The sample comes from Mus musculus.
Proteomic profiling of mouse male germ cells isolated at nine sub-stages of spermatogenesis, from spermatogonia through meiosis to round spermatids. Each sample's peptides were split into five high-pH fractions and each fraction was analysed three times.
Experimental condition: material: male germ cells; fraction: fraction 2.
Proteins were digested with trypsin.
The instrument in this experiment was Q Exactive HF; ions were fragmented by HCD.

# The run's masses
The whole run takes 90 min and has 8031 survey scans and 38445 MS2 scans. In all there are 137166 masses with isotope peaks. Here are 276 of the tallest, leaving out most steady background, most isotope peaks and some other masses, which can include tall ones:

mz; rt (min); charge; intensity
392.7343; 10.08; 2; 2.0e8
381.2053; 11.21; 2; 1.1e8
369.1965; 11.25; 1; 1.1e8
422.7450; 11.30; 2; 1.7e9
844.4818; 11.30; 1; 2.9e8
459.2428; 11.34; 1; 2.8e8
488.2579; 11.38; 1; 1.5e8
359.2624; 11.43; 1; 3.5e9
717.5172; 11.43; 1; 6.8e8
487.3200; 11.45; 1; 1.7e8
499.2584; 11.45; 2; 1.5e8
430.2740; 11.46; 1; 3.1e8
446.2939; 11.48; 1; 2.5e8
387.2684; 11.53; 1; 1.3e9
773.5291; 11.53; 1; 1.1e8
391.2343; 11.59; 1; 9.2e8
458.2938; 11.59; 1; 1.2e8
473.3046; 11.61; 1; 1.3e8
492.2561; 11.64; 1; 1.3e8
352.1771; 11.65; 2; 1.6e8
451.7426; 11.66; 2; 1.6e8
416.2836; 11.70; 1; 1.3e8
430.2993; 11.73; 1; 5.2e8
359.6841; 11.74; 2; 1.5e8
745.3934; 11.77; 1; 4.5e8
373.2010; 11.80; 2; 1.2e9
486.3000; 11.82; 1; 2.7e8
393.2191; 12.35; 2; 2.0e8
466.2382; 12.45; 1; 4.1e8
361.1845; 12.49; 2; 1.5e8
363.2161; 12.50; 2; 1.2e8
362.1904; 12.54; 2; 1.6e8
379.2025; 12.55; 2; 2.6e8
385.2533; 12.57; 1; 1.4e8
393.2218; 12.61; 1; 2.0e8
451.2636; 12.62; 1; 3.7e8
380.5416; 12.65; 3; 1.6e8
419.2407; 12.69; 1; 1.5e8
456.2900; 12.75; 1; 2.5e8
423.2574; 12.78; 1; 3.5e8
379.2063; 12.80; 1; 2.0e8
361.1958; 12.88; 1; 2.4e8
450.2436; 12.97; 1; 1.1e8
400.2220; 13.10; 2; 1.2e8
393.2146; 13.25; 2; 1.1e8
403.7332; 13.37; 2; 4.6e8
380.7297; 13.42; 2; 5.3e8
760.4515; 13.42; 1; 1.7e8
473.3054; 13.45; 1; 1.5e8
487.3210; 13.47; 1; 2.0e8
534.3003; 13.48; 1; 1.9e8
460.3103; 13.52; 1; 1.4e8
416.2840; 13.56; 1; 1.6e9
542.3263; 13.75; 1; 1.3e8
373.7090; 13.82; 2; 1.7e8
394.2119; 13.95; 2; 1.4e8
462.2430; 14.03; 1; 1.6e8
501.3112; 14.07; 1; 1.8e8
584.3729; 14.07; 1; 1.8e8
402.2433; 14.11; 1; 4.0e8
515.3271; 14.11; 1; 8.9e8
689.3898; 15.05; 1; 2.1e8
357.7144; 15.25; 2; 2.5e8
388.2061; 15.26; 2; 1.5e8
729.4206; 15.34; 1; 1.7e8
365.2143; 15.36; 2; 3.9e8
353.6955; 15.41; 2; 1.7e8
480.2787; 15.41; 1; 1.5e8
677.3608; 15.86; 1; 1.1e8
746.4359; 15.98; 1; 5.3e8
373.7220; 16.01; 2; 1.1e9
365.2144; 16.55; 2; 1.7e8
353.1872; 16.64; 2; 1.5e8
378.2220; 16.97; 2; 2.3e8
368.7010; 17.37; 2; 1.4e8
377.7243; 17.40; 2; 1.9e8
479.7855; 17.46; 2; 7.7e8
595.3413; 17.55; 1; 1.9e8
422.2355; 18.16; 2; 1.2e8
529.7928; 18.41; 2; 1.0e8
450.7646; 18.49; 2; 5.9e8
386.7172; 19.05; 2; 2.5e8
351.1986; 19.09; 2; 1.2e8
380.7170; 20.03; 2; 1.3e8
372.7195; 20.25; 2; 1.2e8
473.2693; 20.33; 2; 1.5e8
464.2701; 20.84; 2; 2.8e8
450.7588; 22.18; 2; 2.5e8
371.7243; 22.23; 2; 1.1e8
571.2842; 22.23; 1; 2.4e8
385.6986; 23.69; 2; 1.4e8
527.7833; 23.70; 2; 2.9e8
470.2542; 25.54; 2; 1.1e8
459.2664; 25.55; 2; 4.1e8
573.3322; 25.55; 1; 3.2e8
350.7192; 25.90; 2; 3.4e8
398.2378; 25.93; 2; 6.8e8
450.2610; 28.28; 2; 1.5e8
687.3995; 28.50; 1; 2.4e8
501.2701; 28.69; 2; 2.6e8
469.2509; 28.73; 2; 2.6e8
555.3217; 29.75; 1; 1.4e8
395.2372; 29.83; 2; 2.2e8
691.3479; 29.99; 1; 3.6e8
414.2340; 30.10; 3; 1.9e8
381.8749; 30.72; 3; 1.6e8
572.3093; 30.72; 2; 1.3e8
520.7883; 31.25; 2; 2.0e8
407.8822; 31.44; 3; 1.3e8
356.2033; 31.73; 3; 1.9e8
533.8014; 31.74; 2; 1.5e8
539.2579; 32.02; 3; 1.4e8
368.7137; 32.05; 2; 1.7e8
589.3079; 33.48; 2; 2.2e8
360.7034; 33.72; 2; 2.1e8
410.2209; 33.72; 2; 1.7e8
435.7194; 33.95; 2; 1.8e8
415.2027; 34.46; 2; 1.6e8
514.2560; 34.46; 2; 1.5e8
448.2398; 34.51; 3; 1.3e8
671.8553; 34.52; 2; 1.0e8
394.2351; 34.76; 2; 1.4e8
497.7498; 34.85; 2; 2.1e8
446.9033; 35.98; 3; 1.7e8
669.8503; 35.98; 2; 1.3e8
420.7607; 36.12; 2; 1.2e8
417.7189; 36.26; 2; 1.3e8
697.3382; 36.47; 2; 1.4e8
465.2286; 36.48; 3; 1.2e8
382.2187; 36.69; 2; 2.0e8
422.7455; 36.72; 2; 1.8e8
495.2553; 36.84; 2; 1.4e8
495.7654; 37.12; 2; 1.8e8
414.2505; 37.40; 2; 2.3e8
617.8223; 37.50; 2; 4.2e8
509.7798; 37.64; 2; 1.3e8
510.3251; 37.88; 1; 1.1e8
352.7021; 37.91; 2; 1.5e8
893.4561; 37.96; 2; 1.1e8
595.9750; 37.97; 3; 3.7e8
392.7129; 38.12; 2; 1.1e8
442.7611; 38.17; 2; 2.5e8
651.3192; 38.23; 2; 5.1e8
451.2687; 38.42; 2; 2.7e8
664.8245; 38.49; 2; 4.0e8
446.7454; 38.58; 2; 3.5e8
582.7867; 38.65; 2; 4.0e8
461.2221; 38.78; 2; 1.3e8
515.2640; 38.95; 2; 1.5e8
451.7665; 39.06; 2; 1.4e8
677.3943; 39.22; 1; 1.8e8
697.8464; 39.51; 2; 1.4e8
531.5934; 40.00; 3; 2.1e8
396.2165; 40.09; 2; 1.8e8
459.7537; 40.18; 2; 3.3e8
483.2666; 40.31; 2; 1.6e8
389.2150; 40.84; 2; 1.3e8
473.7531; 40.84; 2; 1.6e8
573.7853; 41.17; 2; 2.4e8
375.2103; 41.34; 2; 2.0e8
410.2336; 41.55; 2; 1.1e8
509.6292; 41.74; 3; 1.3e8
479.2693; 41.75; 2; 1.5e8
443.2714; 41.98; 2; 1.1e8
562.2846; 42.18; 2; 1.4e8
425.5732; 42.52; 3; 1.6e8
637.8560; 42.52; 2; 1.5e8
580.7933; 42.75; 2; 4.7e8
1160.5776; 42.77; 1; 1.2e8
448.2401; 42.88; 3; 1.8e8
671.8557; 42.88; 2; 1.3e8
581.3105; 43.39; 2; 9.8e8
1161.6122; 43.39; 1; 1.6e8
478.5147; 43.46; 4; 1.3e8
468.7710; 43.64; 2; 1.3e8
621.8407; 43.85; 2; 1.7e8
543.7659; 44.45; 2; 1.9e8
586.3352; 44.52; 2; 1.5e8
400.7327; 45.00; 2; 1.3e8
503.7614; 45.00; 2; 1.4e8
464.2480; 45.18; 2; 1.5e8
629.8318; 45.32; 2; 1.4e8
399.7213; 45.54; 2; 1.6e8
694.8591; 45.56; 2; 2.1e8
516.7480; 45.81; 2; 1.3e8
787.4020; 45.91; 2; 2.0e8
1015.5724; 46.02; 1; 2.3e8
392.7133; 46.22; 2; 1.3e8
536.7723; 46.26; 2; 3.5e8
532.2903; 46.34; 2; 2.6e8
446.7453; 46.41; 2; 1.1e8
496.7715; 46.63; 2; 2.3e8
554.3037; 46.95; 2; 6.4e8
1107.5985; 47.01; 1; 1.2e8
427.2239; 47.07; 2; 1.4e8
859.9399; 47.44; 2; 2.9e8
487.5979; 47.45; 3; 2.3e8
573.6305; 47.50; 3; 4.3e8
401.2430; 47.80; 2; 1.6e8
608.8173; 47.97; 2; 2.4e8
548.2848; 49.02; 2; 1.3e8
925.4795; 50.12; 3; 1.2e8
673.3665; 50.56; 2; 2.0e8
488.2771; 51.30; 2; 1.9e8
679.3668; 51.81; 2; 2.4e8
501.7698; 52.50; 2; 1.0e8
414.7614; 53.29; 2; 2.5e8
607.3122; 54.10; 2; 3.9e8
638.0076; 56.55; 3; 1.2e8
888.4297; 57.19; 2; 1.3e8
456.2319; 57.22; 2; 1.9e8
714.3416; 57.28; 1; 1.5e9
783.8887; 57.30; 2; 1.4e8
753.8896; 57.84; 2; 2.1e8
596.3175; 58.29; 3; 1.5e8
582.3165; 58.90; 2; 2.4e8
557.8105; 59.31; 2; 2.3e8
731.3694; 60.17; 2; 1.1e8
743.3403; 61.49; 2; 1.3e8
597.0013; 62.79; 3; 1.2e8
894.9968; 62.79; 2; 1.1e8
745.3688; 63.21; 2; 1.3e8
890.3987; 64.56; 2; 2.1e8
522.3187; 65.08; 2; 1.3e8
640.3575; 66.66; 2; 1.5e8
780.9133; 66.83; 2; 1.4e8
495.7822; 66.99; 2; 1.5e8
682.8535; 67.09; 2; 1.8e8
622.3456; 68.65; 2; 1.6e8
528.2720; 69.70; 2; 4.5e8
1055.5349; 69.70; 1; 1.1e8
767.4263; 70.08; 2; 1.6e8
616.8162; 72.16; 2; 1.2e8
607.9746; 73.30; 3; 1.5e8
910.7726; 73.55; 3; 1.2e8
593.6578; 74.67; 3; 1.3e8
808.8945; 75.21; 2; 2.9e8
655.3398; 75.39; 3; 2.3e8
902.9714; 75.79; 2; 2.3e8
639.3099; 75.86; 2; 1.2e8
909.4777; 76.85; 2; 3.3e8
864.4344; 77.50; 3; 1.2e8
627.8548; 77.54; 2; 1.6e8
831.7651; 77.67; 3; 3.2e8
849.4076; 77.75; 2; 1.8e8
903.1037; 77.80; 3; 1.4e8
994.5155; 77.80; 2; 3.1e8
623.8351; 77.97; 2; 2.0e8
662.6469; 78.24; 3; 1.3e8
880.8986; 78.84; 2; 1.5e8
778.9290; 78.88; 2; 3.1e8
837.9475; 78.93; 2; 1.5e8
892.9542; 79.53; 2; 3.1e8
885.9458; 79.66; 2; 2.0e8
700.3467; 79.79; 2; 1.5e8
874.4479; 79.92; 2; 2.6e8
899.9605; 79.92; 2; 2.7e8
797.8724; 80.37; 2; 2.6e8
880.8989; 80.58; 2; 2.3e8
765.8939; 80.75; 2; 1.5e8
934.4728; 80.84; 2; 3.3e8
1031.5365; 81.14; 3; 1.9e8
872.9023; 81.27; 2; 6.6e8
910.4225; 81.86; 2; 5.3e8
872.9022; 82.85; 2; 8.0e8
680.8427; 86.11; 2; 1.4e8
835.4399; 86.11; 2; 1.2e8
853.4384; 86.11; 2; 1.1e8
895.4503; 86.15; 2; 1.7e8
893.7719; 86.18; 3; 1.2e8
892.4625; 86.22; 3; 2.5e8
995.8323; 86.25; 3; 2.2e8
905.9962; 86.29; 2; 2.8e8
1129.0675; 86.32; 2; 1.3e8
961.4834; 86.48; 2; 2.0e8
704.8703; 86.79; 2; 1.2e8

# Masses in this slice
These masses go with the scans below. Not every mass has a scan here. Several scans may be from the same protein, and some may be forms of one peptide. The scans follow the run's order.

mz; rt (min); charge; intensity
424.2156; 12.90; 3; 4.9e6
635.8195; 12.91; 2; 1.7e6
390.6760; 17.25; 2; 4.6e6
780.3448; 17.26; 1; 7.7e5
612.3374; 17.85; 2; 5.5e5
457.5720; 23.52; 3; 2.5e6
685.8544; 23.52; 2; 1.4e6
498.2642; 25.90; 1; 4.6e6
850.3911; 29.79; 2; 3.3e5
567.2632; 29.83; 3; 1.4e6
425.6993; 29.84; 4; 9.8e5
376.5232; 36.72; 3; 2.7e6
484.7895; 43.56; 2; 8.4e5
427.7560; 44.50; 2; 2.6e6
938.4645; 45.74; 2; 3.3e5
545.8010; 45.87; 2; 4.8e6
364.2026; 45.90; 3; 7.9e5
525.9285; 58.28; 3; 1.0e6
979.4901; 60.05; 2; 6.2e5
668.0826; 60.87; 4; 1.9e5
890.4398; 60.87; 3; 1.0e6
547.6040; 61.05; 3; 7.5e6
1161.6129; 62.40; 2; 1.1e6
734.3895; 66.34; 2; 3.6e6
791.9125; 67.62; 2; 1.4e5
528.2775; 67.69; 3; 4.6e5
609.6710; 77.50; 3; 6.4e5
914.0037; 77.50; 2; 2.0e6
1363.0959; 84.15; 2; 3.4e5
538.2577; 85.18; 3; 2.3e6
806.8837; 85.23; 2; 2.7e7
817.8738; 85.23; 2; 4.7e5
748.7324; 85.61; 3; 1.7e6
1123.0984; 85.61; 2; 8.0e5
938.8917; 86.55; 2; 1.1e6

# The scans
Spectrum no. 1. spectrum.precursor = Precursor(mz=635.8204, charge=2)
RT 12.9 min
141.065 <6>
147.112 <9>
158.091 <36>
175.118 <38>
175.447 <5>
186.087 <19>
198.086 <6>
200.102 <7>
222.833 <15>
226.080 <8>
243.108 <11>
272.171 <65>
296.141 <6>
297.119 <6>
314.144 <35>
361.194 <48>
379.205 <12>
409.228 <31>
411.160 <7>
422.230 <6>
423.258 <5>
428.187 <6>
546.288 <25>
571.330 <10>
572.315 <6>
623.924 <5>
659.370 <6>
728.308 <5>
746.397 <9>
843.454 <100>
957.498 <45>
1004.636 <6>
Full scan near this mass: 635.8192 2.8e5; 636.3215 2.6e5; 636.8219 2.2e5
Best match: NAQNPSLHHPR (prob. 99%)
Explained peaks: y1+ 175.118, y2+ 272.171, y3+ 409.228, y4+ 546.288, y5+ 659.370, y6+ 746.397, y7+ 843.454, y7++ 422.230, y8+ 957.498, b2+ 186.087, b3+ 314.144, b4+ 428.187, b3-NH3+ 297.119, b4-NH3+ 411.160, a2+ 158.091, internal-AQ 200.102, internal-QN 243.108

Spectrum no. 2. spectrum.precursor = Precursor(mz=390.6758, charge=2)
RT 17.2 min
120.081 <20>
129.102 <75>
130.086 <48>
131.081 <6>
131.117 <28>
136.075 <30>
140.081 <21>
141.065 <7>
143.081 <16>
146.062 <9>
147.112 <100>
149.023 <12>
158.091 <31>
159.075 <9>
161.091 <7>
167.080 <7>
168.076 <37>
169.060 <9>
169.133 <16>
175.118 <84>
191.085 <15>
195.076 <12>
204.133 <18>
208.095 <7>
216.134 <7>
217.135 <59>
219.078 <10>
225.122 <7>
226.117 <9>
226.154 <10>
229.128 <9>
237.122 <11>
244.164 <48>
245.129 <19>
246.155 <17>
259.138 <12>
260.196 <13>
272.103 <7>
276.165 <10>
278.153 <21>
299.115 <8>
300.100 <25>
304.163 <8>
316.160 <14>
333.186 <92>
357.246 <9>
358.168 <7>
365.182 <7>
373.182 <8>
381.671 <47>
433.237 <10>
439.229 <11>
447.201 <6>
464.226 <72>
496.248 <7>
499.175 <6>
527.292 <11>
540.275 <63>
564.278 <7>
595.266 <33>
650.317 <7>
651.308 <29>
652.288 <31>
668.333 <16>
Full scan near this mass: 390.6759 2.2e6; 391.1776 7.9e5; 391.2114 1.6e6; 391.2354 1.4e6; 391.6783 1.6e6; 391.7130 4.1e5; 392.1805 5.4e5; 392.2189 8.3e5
Best match: QGMMSAR (prob. 99%)
Explained peaks: y1+ 175.118, y2+ 246.155, y3+ 333.186, y4+ 464.226, y5+ 595.266, y6+ 652.288, y2-NH3+ 229.128, y3-NH3+ 316.160, y4-NH3+ 447.201, b2-H2O+ 168.076, b2-NH3+ 169.060, b3-H2O+ 299.115, b3-NH3+ 300.100, a2+ 158.091, precursor-H2O++ 381.671

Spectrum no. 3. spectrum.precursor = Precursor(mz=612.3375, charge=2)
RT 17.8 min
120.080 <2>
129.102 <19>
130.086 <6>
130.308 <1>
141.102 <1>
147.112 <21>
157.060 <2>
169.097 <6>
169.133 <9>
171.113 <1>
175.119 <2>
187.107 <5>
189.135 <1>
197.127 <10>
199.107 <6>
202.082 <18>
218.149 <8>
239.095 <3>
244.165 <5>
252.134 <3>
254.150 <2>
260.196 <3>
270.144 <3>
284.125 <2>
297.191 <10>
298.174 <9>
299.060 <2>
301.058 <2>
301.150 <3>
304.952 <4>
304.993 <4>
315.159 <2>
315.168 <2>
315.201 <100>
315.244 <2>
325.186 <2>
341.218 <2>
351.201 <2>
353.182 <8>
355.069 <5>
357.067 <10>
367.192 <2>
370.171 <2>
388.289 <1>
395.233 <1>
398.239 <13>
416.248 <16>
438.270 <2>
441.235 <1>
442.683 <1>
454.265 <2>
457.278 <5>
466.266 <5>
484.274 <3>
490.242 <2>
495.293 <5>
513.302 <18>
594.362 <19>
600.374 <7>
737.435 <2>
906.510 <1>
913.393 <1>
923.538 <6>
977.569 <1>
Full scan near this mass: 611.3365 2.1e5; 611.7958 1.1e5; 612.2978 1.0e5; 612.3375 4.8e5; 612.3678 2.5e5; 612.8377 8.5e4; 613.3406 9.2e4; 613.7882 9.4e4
Best match: SNVSVHPDKLK (prob. 99%)
Explained peaks: y1+ 147.112, y2+ 260.196, y3+ 388.289, y5+ 600.374, y6+ 737.435, y8+ 923.538, b2+ 202.082, b3+ 301.150, y1-H2O+ 129.102, y1-NH3+ 130.086, y8-NH3+ 906.510, b3-NH3+ 284.125, b4-H2O+ 370.171

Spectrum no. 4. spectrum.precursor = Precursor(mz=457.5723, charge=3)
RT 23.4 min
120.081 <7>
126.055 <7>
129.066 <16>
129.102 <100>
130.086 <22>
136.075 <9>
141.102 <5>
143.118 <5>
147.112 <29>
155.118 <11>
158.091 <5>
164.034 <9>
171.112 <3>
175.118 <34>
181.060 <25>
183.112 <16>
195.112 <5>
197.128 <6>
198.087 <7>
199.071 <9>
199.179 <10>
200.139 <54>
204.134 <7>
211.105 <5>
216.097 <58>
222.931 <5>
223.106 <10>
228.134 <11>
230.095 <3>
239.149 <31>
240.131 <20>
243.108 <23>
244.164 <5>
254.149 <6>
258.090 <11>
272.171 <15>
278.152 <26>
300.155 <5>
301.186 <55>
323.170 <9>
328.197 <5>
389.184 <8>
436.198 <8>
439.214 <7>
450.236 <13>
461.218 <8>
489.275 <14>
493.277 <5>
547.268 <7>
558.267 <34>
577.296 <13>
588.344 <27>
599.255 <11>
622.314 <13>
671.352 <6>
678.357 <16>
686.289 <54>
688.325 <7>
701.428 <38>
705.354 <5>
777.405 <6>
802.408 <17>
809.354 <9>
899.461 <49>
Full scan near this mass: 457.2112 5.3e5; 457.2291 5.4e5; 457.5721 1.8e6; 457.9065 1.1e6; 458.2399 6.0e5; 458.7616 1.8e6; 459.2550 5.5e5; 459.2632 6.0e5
Best match: SQQKPPQGIEMK (prob. 99%)
Explained peaks: y1+ 147.112, y2+ 278.152, y5+ 577.296, y6+ 705.354, y7+ 802.408, y8+ 899.461, y8++ 450.236, b2+ 216.097, y1-H2O+ 129.102, y1-NH3+ 130.086, y3-H2O+ 389.184, y6-NH3+ 688.325, b2-H2O+ 198.087, b2-NH3+ 199.071, internal-GIE 300.155, internal-PPQ 323.170, internal-PPQGI 493.277, internal-PPQGIE 622.314

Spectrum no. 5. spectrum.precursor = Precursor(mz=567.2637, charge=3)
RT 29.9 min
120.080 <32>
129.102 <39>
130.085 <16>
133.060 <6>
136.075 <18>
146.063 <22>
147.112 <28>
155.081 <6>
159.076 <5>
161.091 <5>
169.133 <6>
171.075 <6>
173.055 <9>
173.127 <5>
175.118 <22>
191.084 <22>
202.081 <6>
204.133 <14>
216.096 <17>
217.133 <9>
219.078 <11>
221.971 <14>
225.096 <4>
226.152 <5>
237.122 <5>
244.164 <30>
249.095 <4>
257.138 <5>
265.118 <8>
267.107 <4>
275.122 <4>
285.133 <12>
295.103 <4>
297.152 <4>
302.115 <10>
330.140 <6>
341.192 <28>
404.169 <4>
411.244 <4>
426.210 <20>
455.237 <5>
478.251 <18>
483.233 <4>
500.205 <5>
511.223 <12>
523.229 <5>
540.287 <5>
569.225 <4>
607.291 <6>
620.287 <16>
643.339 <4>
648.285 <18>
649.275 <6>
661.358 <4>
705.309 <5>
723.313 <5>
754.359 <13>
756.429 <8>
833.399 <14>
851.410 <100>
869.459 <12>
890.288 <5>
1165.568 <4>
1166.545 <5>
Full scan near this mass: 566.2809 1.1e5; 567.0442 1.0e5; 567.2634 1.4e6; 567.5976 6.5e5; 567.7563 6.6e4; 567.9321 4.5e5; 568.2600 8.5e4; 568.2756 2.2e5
Best match: MSTSQNSIPFEHHGK (prob. 99%)
Explained peaks: y1+ 147.112, y2+ 204.133, y3+ 341.192, y4+ 478.251, y5+ 607.291, y6+ 754.359, y7+ 851.410, y7++ 426.210, y10+ 1165.568, b2+ 219.078, y1-H2O+ 129.102, y1-NH3+ 130.085, y7-H2O+ 833.399, b3-H2O+ 302.115, a2+ 191.084, internal-NS 202.081, internal-SQ 216.096, internal-EH-H2O 249.095, internal-EH 267.107, internal-HH 275.122, internal-SQN 330.140, internal-PFEH 511.223, internal-PFEHH 648.285, internal-PFEHHG 705.309, imm F 120.080

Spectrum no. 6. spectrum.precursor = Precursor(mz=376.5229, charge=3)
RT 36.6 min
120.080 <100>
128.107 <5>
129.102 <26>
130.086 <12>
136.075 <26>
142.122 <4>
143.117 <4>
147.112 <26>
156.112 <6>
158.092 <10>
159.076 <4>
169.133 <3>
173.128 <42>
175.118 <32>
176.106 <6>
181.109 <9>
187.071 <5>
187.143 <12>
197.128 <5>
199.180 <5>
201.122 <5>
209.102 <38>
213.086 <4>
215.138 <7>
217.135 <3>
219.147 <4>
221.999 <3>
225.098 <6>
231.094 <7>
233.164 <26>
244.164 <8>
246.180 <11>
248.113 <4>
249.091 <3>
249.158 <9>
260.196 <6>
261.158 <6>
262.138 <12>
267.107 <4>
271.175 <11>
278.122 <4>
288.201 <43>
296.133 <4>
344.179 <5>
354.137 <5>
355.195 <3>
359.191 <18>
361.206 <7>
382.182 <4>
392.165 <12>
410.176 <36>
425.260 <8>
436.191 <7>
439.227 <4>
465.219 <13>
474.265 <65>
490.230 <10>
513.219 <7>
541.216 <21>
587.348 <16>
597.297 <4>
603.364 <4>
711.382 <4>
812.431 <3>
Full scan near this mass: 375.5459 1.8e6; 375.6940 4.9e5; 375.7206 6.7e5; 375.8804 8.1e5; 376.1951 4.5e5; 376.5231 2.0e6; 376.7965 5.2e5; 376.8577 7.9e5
Best match: HASNMLGELR (prob. 99%)
Explained peaks: y1+ 175.118, y2+ 288.201, y4+ 474.265, y5+ 587.348, b2+ 209.102, b3+ 296.133, b4+ 410.176, b5+ 541.216, y1-NH3+ 158.092, y2-NH3+ 271.175, b3-H2O+ 278.122, b4-H2O+ 392.165, a2+ 181.109, a4+ 382.182, a5+ 513.219

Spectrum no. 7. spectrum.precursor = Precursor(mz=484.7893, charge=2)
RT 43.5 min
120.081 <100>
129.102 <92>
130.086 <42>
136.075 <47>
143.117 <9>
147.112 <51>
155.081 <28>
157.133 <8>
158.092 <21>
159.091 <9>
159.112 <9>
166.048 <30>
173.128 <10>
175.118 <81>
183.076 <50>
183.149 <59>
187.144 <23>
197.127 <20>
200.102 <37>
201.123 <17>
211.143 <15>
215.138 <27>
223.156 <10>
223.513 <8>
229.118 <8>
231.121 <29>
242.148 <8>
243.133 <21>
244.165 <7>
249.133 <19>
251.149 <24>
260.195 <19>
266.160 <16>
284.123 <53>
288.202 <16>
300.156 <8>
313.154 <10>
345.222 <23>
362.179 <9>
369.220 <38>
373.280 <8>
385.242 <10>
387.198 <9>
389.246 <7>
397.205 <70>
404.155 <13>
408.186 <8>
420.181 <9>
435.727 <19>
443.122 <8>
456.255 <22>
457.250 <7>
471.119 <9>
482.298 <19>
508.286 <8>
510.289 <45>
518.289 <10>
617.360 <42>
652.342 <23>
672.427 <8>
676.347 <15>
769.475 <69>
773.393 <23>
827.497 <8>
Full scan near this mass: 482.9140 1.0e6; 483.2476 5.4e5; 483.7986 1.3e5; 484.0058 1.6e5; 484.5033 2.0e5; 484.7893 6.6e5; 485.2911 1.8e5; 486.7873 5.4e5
Best match: AQPGELILK (prob. 80%)
Explained peaks: y1+ 147.112, y2+ 260.195, y3+ 373.280, y6+ 672.427, y7+ 769.475, y7++ 385.242, b2+ 200.102, y1-H2O+ 129.102, y1-NH3+ 130.086, b2-NH3+ 183.076

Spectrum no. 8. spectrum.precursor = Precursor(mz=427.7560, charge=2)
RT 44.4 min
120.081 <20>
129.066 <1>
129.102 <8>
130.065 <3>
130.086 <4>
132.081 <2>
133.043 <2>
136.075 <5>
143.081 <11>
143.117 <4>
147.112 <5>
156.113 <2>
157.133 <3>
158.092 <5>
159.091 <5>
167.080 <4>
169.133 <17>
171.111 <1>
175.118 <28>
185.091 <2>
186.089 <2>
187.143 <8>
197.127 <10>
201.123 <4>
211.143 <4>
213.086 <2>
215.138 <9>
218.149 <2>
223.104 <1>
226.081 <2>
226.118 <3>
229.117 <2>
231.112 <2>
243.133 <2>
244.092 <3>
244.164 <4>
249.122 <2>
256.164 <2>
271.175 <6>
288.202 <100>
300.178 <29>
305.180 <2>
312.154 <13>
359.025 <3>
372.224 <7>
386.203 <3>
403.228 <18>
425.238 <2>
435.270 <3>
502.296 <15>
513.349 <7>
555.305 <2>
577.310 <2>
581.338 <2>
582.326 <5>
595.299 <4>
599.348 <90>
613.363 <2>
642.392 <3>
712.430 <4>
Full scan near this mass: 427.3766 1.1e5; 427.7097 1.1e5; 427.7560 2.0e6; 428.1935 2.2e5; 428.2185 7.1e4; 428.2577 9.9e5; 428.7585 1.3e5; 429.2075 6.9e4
Best match: AAIPVDLR (prob. 99%)
Explained peaks: y1+ 175.118, y2+ 288.202, y3+ 403.228, y4+ 502.296, y5+ 599.348, y5++ 300.178, y6+ 712.430, b2+ 143.081, b3+ 256.164, y1-NH3+ 158.092, y2-NH3+ 271.175, y3-NH3+ 386.203, y5-H2O+ 581.338, y5-NH3+ 582.326, internal-PV-CO 169.133, internal-PV 197.127, internal-DL-CO 201.123, internal-IP 211.143, internal-DL 229.117, internal-PVD 312.154, internal-IPVD 425.238

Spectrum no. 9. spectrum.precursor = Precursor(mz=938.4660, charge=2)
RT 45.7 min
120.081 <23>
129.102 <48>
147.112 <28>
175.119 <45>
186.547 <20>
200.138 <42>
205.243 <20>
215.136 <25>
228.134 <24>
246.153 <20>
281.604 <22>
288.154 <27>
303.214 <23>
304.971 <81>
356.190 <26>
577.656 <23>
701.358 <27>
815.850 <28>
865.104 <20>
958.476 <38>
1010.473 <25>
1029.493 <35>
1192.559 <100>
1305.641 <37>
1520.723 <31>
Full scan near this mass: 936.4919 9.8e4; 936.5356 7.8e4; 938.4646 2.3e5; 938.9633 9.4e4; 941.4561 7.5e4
Best match: NLQSQLYAEQAQQQAR (prob. 99%)
Explained peaks: y1+ 175.119, y2+ 246.153, y6+ 701.358, y8+ 958.476, y9+ 1029.493, y10+ 1192.559, y11+ 1305.641, y13+ 1520.723, b2+ 228.134, b3+ 356.190, a2+ 200.138

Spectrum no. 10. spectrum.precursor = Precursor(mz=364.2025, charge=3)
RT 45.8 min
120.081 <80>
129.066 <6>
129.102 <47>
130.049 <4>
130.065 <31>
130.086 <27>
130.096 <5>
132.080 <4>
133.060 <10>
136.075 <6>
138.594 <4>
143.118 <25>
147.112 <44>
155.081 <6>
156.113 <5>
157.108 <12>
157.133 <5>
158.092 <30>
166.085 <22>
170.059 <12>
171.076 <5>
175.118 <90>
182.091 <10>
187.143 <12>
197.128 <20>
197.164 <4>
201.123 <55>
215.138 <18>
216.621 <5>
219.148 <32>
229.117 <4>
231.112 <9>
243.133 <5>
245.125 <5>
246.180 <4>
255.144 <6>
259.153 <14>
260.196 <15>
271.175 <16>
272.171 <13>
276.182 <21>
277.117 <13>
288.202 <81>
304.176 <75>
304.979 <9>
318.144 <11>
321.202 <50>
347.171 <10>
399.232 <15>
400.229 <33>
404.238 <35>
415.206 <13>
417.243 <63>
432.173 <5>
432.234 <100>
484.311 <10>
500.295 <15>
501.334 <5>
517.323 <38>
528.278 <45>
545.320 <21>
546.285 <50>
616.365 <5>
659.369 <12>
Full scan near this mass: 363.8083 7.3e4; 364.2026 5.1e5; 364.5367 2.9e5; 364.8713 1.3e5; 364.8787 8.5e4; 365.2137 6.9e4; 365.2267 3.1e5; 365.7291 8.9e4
Best match: RFQLEELR (prob. 99%)
Explained peaks: y1+ 175.118, y2+ 288.202, y3+ 417.243, y4+ 546.285, y5+ 659.369, b2+ 304.176, b3+ 432.234, b3++ 216.621, b4+ 545.320, y1-H2O+ 157.108, y1-NH3+ 158.092, y2-NH3+ 271.175, y3-H2O+ 399.232, y4-H2O+ 528.278, b3-NH3+ 415.206, a2+ 276.182, a3+ 404.238, a4+ 517.323, internal-LE-CO 215.138, internal-LE 243.133, imm F 120.081

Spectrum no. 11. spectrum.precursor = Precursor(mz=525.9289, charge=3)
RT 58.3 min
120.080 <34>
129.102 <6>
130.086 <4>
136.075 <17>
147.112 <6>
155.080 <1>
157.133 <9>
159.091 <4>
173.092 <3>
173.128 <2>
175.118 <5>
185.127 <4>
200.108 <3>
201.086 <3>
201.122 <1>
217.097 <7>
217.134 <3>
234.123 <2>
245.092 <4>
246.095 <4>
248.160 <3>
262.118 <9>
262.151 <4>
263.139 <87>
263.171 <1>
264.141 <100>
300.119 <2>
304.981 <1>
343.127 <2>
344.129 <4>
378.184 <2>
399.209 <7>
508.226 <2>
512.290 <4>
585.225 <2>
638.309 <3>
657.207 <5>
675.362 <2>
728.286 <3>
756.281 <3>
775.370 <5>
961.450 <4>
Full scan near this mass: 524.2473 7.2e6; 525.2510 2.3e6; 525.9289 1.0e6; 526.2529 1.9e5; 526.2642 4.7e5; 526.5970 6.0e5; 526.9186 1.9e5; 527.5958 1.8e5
Best match: LAETSLWHNEFTK (prob. 99%)
Explained peaks: y1+ 147.112, y2+ 248.160, y5+ 638.309, y6+ 775.370, y7+ 961.450, b2+ 185.127, y1-H2O+ 129.102, y1-NH3+ 130.086, a2+ 157.133, imm F 120.080, imm W 159.091

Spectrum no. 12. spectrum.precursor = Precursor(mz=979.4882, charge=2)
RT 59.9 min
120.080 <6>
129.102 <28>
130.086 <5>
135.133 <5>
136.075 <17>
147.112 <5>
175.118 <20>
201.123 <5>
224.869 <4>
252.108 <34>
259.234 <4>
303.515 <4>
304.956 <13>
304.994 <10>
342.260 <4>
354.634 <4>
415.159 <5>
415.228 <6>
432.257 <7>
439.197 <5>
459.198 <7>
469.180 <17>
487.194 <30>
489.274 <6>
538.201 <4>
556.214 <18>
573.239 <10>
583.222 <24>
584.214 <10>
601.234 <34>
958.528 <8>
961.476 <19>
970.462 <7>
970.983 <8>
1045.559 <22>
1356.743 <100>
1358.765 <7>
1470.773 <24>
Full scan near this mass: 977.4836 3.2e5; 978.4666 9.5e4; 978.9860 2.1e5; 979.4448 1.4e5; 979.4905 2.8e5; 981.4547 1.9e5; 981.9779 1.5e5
Best match: EGYHNPTISGENLIGLSR isolated at M+1 (prob. 90%)
Explained peaks: y1+ 175.118, y4+ 432.257, y9+ 958.528, y10+ 1045.559, y13+ 1356.743, y14+ 1470.773, b4+ 487.194, b5+ 601.234, y4-NH3+ 415.228, b4-H2O+ 469.180, b5-H2O+ 583.222, a4+ 459.198, a5+ 573.239, internal-IS 201.123, internal-HN 252.108, imm Y 136.075

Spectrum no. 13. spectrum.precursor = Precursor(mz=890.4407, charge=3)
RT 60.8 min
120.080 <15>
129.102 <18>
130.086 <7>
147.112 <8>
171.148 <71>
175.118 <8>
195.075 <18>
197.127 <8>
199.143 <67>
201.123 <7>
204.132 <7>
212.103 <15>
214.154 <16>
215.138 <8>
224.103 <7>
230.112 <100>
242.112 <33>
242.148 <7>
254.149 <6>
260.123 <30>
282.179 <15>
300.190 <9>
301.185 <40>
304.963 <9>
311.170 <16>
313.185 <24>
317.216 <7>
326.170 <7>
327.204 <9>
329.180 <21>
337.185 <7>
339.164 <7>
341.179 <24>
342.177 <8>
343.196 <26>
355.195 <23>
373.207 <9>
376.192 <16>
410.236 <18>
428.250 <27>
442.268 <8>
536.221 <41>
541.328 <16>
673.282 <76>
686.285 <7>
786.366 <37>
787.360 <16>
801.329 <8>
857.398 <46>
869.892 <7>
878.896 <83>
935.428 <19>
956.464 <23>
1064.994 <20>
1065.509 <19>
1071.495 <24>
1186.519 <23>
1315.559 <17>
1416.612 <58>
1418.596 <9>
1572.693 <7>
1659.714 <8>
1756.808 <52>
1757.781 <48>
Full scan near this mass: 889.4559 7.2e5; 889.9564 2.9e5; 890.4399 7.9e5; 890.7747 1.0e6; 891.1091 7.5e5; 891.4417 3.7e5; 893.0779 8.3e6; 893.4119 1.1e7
Best match: VVTQLTGTLPSGVTEDDVALHC(+57.02)NSR (prob. 99%)
Explained peaks: y1+ 175.118, y3+ 376.192, y4+ 536.221, y5+ 673.282, y6+ 786.366, y7+ 857.398, y8+ 956.464, y9+ 1071.495, y10+ 1186.519, y11+ 1315.559, y12+ 1416.612, y14+ 1572.693, y15+ 1659.714, y16++ 878.896, y17++ 935.428, y20++ 1064.994, b2+ 199.143, b3+ 300.190, b4+ 428.250, b5+ 541.328, y16-H2O++ 869.892, b3-H2O+ 282.179, b4-H2O+ 410.236, a2+ 171.148, internal-LT-H2O 197.127, internal-VT 201.123, internal-TQ-H2O 212.103, internal-QL-CO 214.154, internal-LT 215.138, internal-PSG-H2O 224.103, internal-TQ 230.112, internal-PSG 242.112, internal-QL 242.148, internal-TGT 260.123, internal-VTQ-H2O 311.170, internal-VTQ 329.180, internal-PSGV 341.179, internal-TQL 343.196, internal-LPSG 355.195, internal-LTGT 373.207

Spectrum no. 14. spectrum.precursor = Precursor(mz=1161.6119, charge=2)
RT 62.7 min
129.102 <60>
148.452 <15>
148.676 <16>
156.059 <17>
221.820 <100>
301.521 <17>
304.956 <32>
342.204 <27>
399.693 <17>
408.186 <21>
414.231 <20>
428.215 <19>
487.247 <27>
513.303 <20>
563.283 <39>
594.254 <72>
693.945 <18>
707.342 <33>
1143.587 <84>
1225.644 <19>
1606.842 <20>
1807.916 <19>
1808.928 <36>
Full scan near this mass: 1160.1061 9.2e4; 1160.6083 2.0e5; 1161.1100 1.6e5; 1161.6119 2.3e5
Best match: unassigned

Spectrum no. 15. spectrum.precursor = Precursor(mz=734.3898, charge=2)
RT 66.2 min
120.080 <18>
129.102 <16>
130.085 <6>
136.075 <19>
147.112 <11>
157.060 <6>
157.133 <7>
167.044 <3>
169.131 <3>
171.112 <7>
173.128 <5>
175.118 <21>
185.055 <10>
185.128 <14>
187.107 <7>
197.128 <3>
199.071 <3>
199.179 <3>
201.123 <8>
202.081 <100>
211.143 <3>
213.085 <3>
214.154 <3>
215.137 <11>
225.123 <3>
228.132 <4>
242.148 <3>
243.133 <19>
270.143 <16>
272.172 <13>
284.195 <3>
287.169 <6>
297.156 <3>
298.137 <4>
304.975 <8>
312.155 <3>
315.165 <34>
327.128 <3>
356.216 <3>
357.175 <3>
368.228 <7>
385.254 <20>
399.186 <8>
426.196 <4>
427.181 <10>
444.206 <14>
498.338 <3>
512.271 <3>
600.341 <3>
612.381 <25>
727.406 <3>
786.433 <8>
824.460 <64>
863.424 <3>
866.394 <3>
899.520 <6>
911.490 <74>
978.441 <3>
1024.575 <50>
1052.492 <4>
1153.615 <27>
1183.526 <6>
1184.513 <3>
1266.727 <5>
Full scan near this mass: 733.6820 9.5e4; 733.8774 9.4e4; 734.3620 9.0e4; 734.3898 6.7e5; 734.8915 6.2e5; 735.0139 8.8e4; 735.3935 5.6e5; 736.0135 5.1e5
Best match: SNLELSPDNLPLR (prob. 99%)
Explained peaks: y1+ 175.118, y3+ 385.254, y4+ 498.338, y5+ 612.381, y6+ 727.406, y7+ 824.460, y8+ 911.490, y9+ 1024.575, y10+ 1153.615, b2+ 202.081, b3+ 315.165, b4+ 444.206, y3-NH3+ 368.228, b2-NH3+ 185.055, b3-H2O+ 297.156, b3-NH3+ 298.137, b4-H2O+ 426.196, b4-NH3+ 427.181, a3+ 287.169, internal-LS-CO 173.128, internal-LS 201.123, internal-LP 211.143, internal-PD 213.085, internal-LE-CO 215.137, internal-LE-H2O 225.123, internal-NL 228.132, internal-LE 243.133, internal-PDN 327.128, internal-LEL 356.216, internal-NLE 357.175

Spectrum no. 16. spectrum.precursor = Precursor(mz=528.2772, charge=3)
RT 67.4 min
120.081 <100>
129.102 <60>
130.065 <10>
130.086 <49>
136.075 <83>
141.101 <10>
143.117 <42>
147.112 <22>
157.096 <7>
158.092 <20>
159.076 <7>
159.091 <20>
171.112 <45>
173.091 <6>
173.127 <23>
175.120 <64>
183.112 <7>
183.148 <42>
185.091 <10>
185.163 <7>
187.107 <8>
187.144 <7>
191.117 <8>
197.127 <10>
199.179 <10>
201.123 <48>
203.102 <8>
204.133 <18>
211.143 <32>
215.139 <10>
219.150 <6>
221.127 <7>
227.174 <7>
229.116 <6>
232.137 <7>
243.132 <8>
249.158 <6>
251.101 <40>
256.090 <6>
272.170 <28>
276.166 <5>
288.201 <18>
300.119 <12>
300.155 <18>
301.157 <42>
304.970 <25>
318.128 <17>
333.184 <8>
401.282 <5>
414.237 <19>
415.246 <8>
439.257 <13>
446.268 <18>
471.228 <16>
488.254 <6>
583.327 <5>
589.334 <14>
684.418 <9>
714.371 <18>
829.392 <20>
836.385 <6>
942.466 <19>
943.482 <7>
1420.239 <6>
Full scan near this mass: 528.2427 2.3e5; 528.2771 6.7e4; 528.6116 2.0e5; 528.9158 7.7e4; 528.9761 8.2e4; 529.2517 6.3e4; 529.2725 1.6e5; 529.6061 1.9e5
Best match: TTDLPLLDMHTVAR (prob. 99%)
Explained peaks: y1+ 175.120, y4+ 446.268, y5+ 583.327, y6+ 714.371, y7+ 829.392, y8+ 942.466, b2+ 203.102, b3+ 318.128, y1-NH3+ 158.092, b2-H2O+ 185.091, b3-H2O+ 300.119

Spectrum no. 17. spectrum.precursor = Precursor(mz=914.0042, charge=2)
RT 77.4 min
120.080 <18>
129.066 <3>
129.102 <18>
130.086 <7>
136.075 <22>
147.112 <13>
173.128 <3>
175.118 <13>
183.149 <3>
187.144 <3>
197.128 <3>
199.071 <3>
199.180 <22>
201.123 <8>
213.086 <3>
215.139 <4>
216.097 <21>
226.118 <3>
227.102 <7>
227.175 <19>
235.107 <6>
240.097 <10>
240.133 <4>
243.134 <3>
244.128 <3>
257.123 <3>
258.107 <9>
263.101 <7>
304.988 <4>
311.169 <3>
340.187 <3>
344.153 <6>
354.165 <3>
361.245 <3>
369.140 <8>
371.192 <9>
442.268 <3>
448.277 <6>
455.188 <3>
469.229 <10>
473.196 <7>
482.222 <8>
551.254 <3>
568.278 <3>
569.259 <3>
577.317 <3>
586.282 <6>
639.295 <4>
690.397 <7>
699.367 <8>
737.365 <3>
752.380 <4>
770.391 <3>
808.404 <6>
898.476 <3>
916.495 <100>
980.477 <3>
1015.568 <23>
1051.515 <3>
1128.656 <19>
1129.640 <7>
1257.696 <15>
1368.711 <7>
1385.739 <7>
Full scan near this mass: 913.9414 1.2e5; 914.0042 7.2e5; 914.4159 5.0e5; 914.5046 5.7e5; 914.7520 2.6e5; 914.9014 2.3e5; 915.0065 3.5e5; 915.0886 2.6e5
Best match: LLSQQELVPELESTIK (prob. 99%)
Explained peaks: y1+ 147.112, y3+ 361.245, y4+ 448.277, y5+ 577.317, y6+ 690.397, y8+ 916.495, y9+ 1015.568, y10+ 1128.656, y11+ 1257.696, y12+ 1385.739, b2+ 227.175, b4+ 442.268, b6+ 699.367, y1-H2O+ 129.102, y1-NH3+ 130.086, y8-H2O+ 898.476, y12-NH3+ 1368.711, a2+ 199.180, internal-LS-CO 173.128, internal-TI-CO 187.144, internal-VP 197.128, internal-LS 201.123, internal-TI 215.139, internal-SQ 216.097, internal-PE 227.102, internal-QE-H2O 240.097, internal-EL 243.134, internal-QQ 257.123, internal-QE 258.107, internal-PEL 340.187, internal-QEL 371.192, internal-PELE 469.229, internal-SQQE 473.196

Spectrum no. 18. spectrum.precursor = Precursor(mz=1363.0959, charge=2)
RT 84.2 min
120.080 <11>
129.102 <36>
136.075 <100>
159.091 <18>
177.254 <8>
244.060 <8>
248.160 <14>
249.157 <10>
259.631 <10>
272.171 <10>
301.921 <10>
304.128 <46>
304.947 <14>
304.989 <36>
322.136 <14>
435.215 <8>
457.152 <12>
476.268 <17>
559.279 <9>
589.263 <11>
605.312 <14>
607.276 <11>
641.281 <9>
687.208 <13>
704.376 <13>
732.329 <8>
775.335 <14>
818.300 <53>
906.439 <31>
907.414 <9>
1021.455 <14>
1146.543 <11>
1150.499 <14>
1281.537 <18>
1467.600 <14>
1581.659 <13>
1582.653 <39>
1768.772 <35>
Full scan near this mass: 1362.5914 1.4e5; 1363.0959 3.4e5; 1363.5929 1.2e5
Best match: GTYLGDWYSVNWMEDSDVEDLTK isolated at M+2 (prob. 90%); alternatively GTYLGDWYSVN(+0.98)WMEDSDVEDLTK isolated at M+1 (prob. 5%)
The 1 Da shift has two readings: isotope or deamidation.
Explained peaks (first sequence): y2+ 248.160, y4+ 476.268, y5+ 605.312, y6+ 704.376, y8+ 906.439, y9+ 1021.455, y10+ 1150.499, y11+ 1281.537, y11++ 641.281, y12+ 1467.600, y13+ 1581.659, b3+ 322.136, b4+ 435.215, b6+ 607.276, y1-H2O+ 129.102, b3-H2O+ 304.128, b6-H2O+ 589.263, b7-H2O+ 775.335, imm Y 136.075, imm W 159.091, y13+ 13C 1582.653

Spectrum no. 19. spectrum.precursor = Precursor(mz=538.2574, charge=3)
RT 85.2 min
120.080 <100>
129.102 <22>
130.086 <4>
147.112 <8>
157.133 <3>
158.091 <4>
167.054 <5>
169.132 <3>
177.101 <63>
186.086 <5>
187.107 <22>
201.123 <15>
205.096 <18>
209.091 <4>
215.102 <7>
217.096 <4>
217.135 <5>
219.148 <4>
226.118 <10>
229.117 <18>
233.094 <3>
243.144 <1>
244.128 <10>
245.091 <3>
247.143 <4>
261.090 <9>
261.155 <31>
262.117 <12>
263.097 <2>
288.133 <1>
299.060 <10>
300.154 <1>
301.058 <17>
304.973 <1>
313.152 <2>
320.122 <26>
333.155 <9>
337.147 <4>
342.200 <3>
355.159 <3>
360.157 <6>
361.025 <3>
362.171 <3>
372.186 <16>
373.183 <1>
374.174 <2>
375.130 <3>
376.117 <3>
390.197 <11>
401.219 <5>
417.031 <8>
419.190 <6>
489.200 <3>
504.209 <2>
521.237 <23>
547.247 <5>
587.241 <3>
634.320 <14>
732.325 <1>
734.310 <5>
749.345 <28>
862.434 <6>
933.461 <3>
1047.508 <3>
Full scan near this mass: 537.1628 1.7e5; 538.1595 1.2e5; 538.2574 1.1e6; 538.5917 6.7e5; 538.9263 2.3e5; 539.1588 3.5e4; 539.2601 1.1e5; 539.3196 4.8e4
Best match: GFDVFNALDLMENK (prob. 99%)
Explained peaks: y1+ 147.112, y2+ 261.155, y3+ 390.197, y4+ 521.237, y5+ 634.320, y6+ 749.345, y7+ 862.434, y8+ 933.461, y9+ 1047.508, b2+ 205.096, b3+ 320.122, b4+ 419.190, y1-H2O+ 129.102, y1-NH3+ 130.086, y2-H2O+ 243.144, y2-NH3+ 244.128, y3-H2O+ 372.186, y4-NH3+ 504.209, y6-NH3+ 732.325, b7-NH3+ 734.310, a2+ 177.101, internal-NA-CO 158.091, internal-NA 186.086, internal-DV-CO 187.107, internal-LD-CO 201.123, internal-DV 215.102, internal-VF-CO 219.148, internal-LD 229.117, internal-ME-CO 233.094, internal-VF 247.143, internal-ME 261.090, internal-FN 262.117, internal-ALD 300.154, internal-FNA 333.155, internal-LDL 342.200, internal-DLM 360.157, internal-FDV 362.171, internal-LME 374.174, internal-MEN 375.130, internal-DLME 489.200, imm F 120.080

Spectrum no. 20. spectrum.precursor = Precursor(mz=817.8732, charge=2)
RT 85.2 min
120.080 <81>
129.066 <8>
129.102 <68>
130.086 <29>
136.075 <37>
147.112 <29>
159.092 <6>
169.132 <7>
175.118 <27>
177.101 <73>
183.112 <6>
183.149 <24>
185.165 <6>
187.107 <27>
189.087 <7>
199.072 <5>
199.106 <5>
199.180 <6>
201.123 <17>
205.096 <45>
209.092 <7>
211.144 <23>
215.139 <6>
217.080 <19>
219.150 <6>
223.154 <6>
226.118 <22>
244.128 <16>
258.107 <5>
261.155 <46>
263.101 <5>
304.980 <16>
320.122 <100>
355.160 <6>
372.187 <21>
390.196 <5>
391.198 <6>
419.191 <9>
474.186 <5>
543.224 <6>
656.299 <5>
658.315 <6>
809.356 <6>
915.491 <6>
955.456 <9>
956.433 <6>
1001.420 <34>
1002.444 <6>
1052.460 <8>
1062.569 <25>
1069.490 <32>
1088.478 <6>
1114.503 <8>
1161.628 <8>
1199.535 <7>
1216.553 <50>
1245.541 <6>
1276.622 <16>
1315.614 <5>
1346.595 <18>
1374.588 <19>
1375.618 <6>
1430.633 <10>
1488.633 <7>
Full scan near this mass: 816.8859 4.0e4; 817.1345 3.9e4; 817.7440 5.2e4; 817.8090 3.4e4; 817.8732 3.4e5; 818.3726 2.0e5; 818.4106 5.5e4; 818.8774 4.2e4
Against scan 19, this peptide measures about 21.98 Da heavier. Shared peaks include scan 19's b2+, b3+, b4+, y1+, y2+ and y3+. Moved by the same mass: that scan's y8+ to 955.456, y9+ to 1069.490.
Best match: GFDVFNALDLMENK + a sodium ion in place of a proton (+21.982 Da) (site open) (prob. 90%)
Explained peaks: y1+ 147.112, y2+ 261.155, y3+ 390.196, y8+ 955.456, y9+ 1069.490, y10+ 1216.553, y11+ 1315.614, y11++ 658.315, y12+ 1430.633, b2+ 205.096, b3+ 320.122, b4+ 419.191, b9+ 1001.420, b10+ 1114.503, b11+ 1245.541, b12+ 1374.588, b13+ 1488.633, y1-H2O+ 129.102, y1-NH3+ 130.086, y2-NH3+ 244.128, y3-H2O+ 372.187, y9-NH3+ 1052.460, y10-NH3+ 1199.535, a2+ 177.101, a12+ 1346.595, precursor-NH3++ 809.356, internal-FD 263.101, imm F 120.080

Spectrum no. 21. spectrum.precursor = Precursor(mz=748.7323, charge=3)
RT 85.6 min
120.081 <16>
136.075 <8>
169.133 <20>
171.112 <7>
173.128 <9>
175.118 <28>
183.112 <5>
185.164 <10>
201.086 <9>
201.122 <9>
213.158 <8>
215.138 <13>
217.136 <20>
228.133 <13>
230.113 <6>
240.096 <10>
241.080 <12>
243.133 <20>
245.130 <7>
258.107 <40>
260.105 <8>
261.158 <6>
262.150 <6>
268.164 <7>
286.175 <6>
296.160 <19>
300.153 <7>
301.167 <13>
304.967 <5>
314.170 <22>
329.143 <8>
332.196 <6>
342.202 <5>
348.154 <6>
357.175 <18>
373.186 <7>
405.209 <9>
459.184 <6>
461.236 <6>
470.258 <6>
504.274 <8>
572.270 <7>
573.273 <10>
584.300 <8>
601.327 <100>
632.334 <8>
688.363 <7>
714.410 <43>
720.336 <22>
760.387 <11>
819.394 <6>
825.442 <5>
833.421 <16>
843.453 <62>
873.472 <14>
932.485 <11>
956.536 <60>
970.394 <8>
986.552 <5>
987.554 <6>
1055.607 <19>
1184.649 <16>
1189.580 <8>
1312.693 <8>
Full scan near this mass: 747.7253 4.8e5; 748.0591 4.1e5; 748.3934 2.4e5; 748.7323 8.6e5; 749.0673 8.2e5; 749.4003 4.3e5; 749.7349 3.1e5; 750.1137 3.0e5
Best match: IMQEAFLVQEVIELPVTER (prob. 99%)
Explained peaks: y1+ 175.118, y3+ 405.209, y4+ 504.274, y5+ 601.327, y5++ 301.167, y6+ 714.410, y7+ 843.453, y8+ 956.536, y9+ 1055.607, y10+ 1184.649, y11+ 1312.693, b2+ 245.130, b3+ 373.186, b5+ 573.273, b6+ 720.336, b7+ 833.421, b8+ 932.485, b10+ 1189.580, y5-NH3+ 584.300, y7-H2O+ 825.442, y8-NH3++ 470.258, a2+ 217.136, internal-VT-CO 173.128, internal-VT-H2O 183.112, internal-LV-CO 185.164, internal-EA 201.086, internal-VT 201.122, internal-LV 213.158, internal-IE-CO 215.138, internal-VQ 228.133, internal-QE-CO 230.113, internal-QE-H2O 240.096, internal-IE 243.133, internal-QE 258.107, internal-MQ 260.105, internal-FL 261.158, internal-QEA 329.143, internal-AFL 332.196, internal-EVI 342.202, internal-EAF 348.154, internal-VQE 357.175, internal-EAFL 461.236, imm F 120.081

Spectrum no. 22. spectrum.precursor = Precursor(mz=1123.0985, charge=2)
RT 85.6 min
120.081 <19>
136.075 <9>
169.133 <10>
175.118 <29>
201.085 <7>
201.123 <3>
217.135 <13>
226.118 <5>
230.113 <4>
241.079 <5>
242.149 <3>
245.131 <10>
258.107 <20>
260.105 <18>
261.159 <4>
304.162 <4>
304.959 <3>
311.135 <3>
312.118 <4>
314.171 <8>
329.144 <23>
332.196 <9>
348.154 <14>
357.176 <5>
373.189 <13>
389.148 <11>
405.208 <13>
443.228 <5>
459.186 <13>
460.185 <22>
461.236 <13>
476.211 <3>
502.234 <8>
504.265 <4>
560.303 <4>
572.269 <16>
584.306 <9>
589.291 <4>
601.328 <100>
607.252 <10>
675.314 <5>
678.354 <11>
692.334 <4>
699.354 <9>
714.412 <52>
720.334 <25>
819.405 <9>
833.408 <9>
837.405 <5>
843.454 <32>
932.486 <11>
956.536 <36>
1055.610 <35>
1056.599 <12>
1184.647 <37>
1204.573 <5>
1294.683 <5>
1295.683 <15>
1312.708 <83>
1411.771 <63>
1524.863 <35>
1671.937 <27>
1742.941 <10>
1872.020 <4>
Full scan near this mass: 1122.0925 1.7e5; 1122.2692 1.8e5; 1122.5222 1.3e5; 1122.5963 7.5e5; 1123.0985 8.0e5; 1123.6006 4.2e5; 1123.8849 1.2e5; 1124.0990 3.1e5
Best match: IMQEAFLVQEVIELPVTER isolated at M+1 (prob. 99%)
Explained peaks: y1+ 175.118, y2+ 304.162, y3+ 405.208, y5+ 601.328, y6+ 714.412, y7+ 843.454, y8+ 956.536, y9+ 1055.610, y10+ 1184.647, y11+ 1312.708, y12+ 1411.771, y13+ 1524.863, y14+ 1671.937, y16+ 1872.020, b2+ 245.131, b3+ 373.189, b4+ 502.234, b6+ 720.334, b8+ 932.486, y5-NH3+ 584.306, y11-H2O+ 1294.683, y11-NH3+ 1295.683, a2+ 217.135, internal-EA 201.085, internal-VT 201.123, internal-QE-CO 230.113, internal-QE 258.107, internal-MQ 260.105, internal-FL 261.159, internal-QEA-H2O 311.135, internal-QEA 329.144, internal-AFL 332.196, internal-EAF 348.154, internal-VQE 357.176, internal-MQE 389.148, internal-MQEA 460.185, internal-EAFL 461.236, internal-QEAF 476.211, imm F 120.081

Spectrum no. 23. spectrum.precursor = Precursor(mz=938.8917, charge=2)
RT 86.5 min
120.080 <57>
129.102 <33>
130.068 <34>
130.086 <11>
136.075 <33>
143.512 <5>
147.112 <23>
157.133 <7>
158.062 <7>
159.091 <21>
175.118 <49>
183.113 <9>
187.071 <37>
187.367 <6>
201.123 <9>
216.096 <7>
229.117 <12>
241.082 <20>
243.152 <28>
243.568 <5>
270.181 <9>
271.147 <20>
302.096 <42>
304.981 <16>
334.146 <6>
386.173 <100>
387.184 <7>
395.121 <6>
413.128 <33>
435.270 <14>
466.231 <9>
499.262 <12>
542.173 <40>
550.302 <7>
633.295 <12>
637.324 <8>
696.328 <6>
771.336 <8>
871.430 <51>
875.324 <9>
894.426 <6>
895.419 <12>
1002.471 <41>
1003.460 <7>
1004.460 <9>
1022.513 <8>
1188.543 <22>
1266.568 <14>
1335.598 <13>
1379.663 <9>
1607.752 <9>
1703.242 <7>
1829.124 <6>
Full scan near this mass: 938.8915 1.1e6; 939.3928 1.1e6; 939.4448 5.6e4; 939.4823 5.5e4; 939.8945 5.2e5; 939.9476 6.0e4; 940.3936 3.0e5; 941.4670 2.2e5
Best match: (-17.03)-QEDGEFWMSFSDFLR (prob. 99%)
Explained peaks: y1+ 175.118, y3+ 435.270, y4+ 550.302, y5+ 637.324, y7+ 871.430, y8+ 1002.471, y9+ 1188.543, y10+ 1335.598, b2+ 241.082, b4+ 413.128, b5+ 542.173, b7+ 875.324, b4-H2O+ 395.121, internal-EDG 302.096, imm F 120.080, imm W 159.091

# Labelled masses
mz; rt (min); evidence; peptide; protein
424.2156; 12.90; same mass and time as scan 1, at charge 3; NAQNPSLHHPR; Ubr5
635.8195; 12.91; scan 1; NAQNPSLHHPR; Ubr5
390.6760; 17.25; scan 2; QGMMSAR; Ubr5
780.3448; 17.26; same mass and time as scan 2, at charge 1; QGMMSAR; Ubr5
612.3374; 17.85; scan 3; SNVSVHPDKLK; Gtf3c5
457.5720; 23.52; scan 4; SQQKPPQGIEMK; Pgm3
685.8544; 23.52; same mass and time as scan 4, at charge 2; SQQKPPQGIEMK; Pgm3
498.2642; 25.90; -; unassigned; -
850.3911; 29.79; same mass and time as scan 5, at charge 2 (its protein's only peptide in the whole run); MSTSQNSIPFEHHGK; Csnk1d (rests on one peptide)
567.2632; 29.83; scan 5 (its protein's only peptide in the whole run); MSTSQNSIPFEHHGK; Csnk1d (rests on one peptide)
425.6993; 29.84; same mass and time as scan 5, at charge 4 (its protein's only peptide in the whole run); MSTSQNSIPFEHHGK; Csnk1d (rests on one peptide)
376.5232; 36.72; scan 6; HASNMLGELR; Vps35
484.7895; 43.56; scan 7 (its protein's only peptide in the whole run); AQPGELILK (uncertain); Mycn, if the peptide is right (rests on one peptide)
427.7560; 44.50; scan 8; AAIPVDLR; Gtf3c5
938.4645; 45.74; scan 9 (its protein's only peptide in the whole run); NLQSQLYAEQAQQQAR; Cap-specific mRNA (nucleoside-2'-O-)-methyltransferase 1 (Q6A027) (rests on one peptide)
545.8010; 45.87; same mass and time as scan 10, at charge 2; RFQLEELR; Atxn2l
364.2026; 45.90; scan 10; RFQLEELR; Atxn2l
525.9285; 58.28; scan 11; LAETSLWHNEFTK; Gcc2
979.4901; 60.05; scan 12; EGYHNPTISGENLIGLSR isolated at M+1; Gtf3c5
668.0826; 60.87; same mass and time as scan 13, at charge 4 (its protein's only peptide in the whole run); VVTQLTGTLPSGVTEDDVALHC(+57.02)NSR; Bcas3 (rests on one peptide)
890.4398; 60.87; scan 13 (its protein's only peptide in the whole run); VVTQLTGTLPSGVTEDDVALHC(+57.02)NSR; Bcas3 (rests on one peptide)
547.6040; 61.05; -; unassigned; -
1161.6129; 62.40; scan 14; unassigned; -
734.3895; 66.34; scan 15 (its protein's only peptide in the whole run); SNLELSPDNLPLR; Kdm1b (rests on one peptide)
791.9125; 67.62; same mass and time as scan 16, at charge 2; TTDLPLLDMHTVAR; Gcc2
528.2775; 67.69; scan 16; TTDLPLLDMHTVAR; Gcc2
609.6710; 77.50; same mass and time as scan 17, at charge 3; LLSQQELVPELESTIK; Gcc2
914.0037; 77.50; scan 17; LLSQQELVPELESTIK; Gcc2
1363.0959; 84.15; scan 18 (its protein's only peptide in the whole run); GTYLGDWYSVNWMEDSDVEDLTK isolated at M+2; Lgmn (rests on one peptide)
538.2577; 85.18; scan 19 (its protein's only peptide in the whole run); GFDVFNALDLMENK; Nmt2 (or a close relative) (rests on one peptide)
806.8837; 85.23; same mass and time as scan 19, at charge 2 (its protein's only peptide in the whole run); GFDVFNALDLMENK; Nmt2 (or a close relative) (rests on one peptide)
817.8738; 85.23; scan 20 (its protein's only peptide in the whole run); GFDVFNALDLMENK + a sodium ion in place of a proton (+21.982 Da) (site open); Nmt2 (or a close relative) (rests on one peptide)
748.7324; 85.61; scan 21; IMQEAFLVQEVIELPVTER; Tbc1d10a
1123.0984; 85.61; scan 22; IMQEAFLVQEVIELPVTER isolated at M+1; Tbc1d10a
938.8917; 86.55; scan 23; (-17.03)-QEDGEFWMSFSDFLR; Capn2

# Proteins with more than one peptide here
- Scans 1 and 2: 2 peptides of E3 ubiquitin-protein ligase UBR5 (Ubr5, Q80TP3). These scans cover residues 397-407 and 1902-1908 of its 2792 residues.
- Scans 3, 8 and 12: 3 peptides of General transcription factor 3C polypeptide 5 (Gtf3c5, Q8R2T8). These scans cover residues 12-19, 192-209 and 271-281 of its 520 residues.
- Scans 11, 16 and 17: 3 peptides of GRIP and coiled-coil domain-containing protein 2 (Gcc2, Q8CHG3). These scans cover residues 542-557, 1491-1504 and 1542-1554 of its 1680 residues.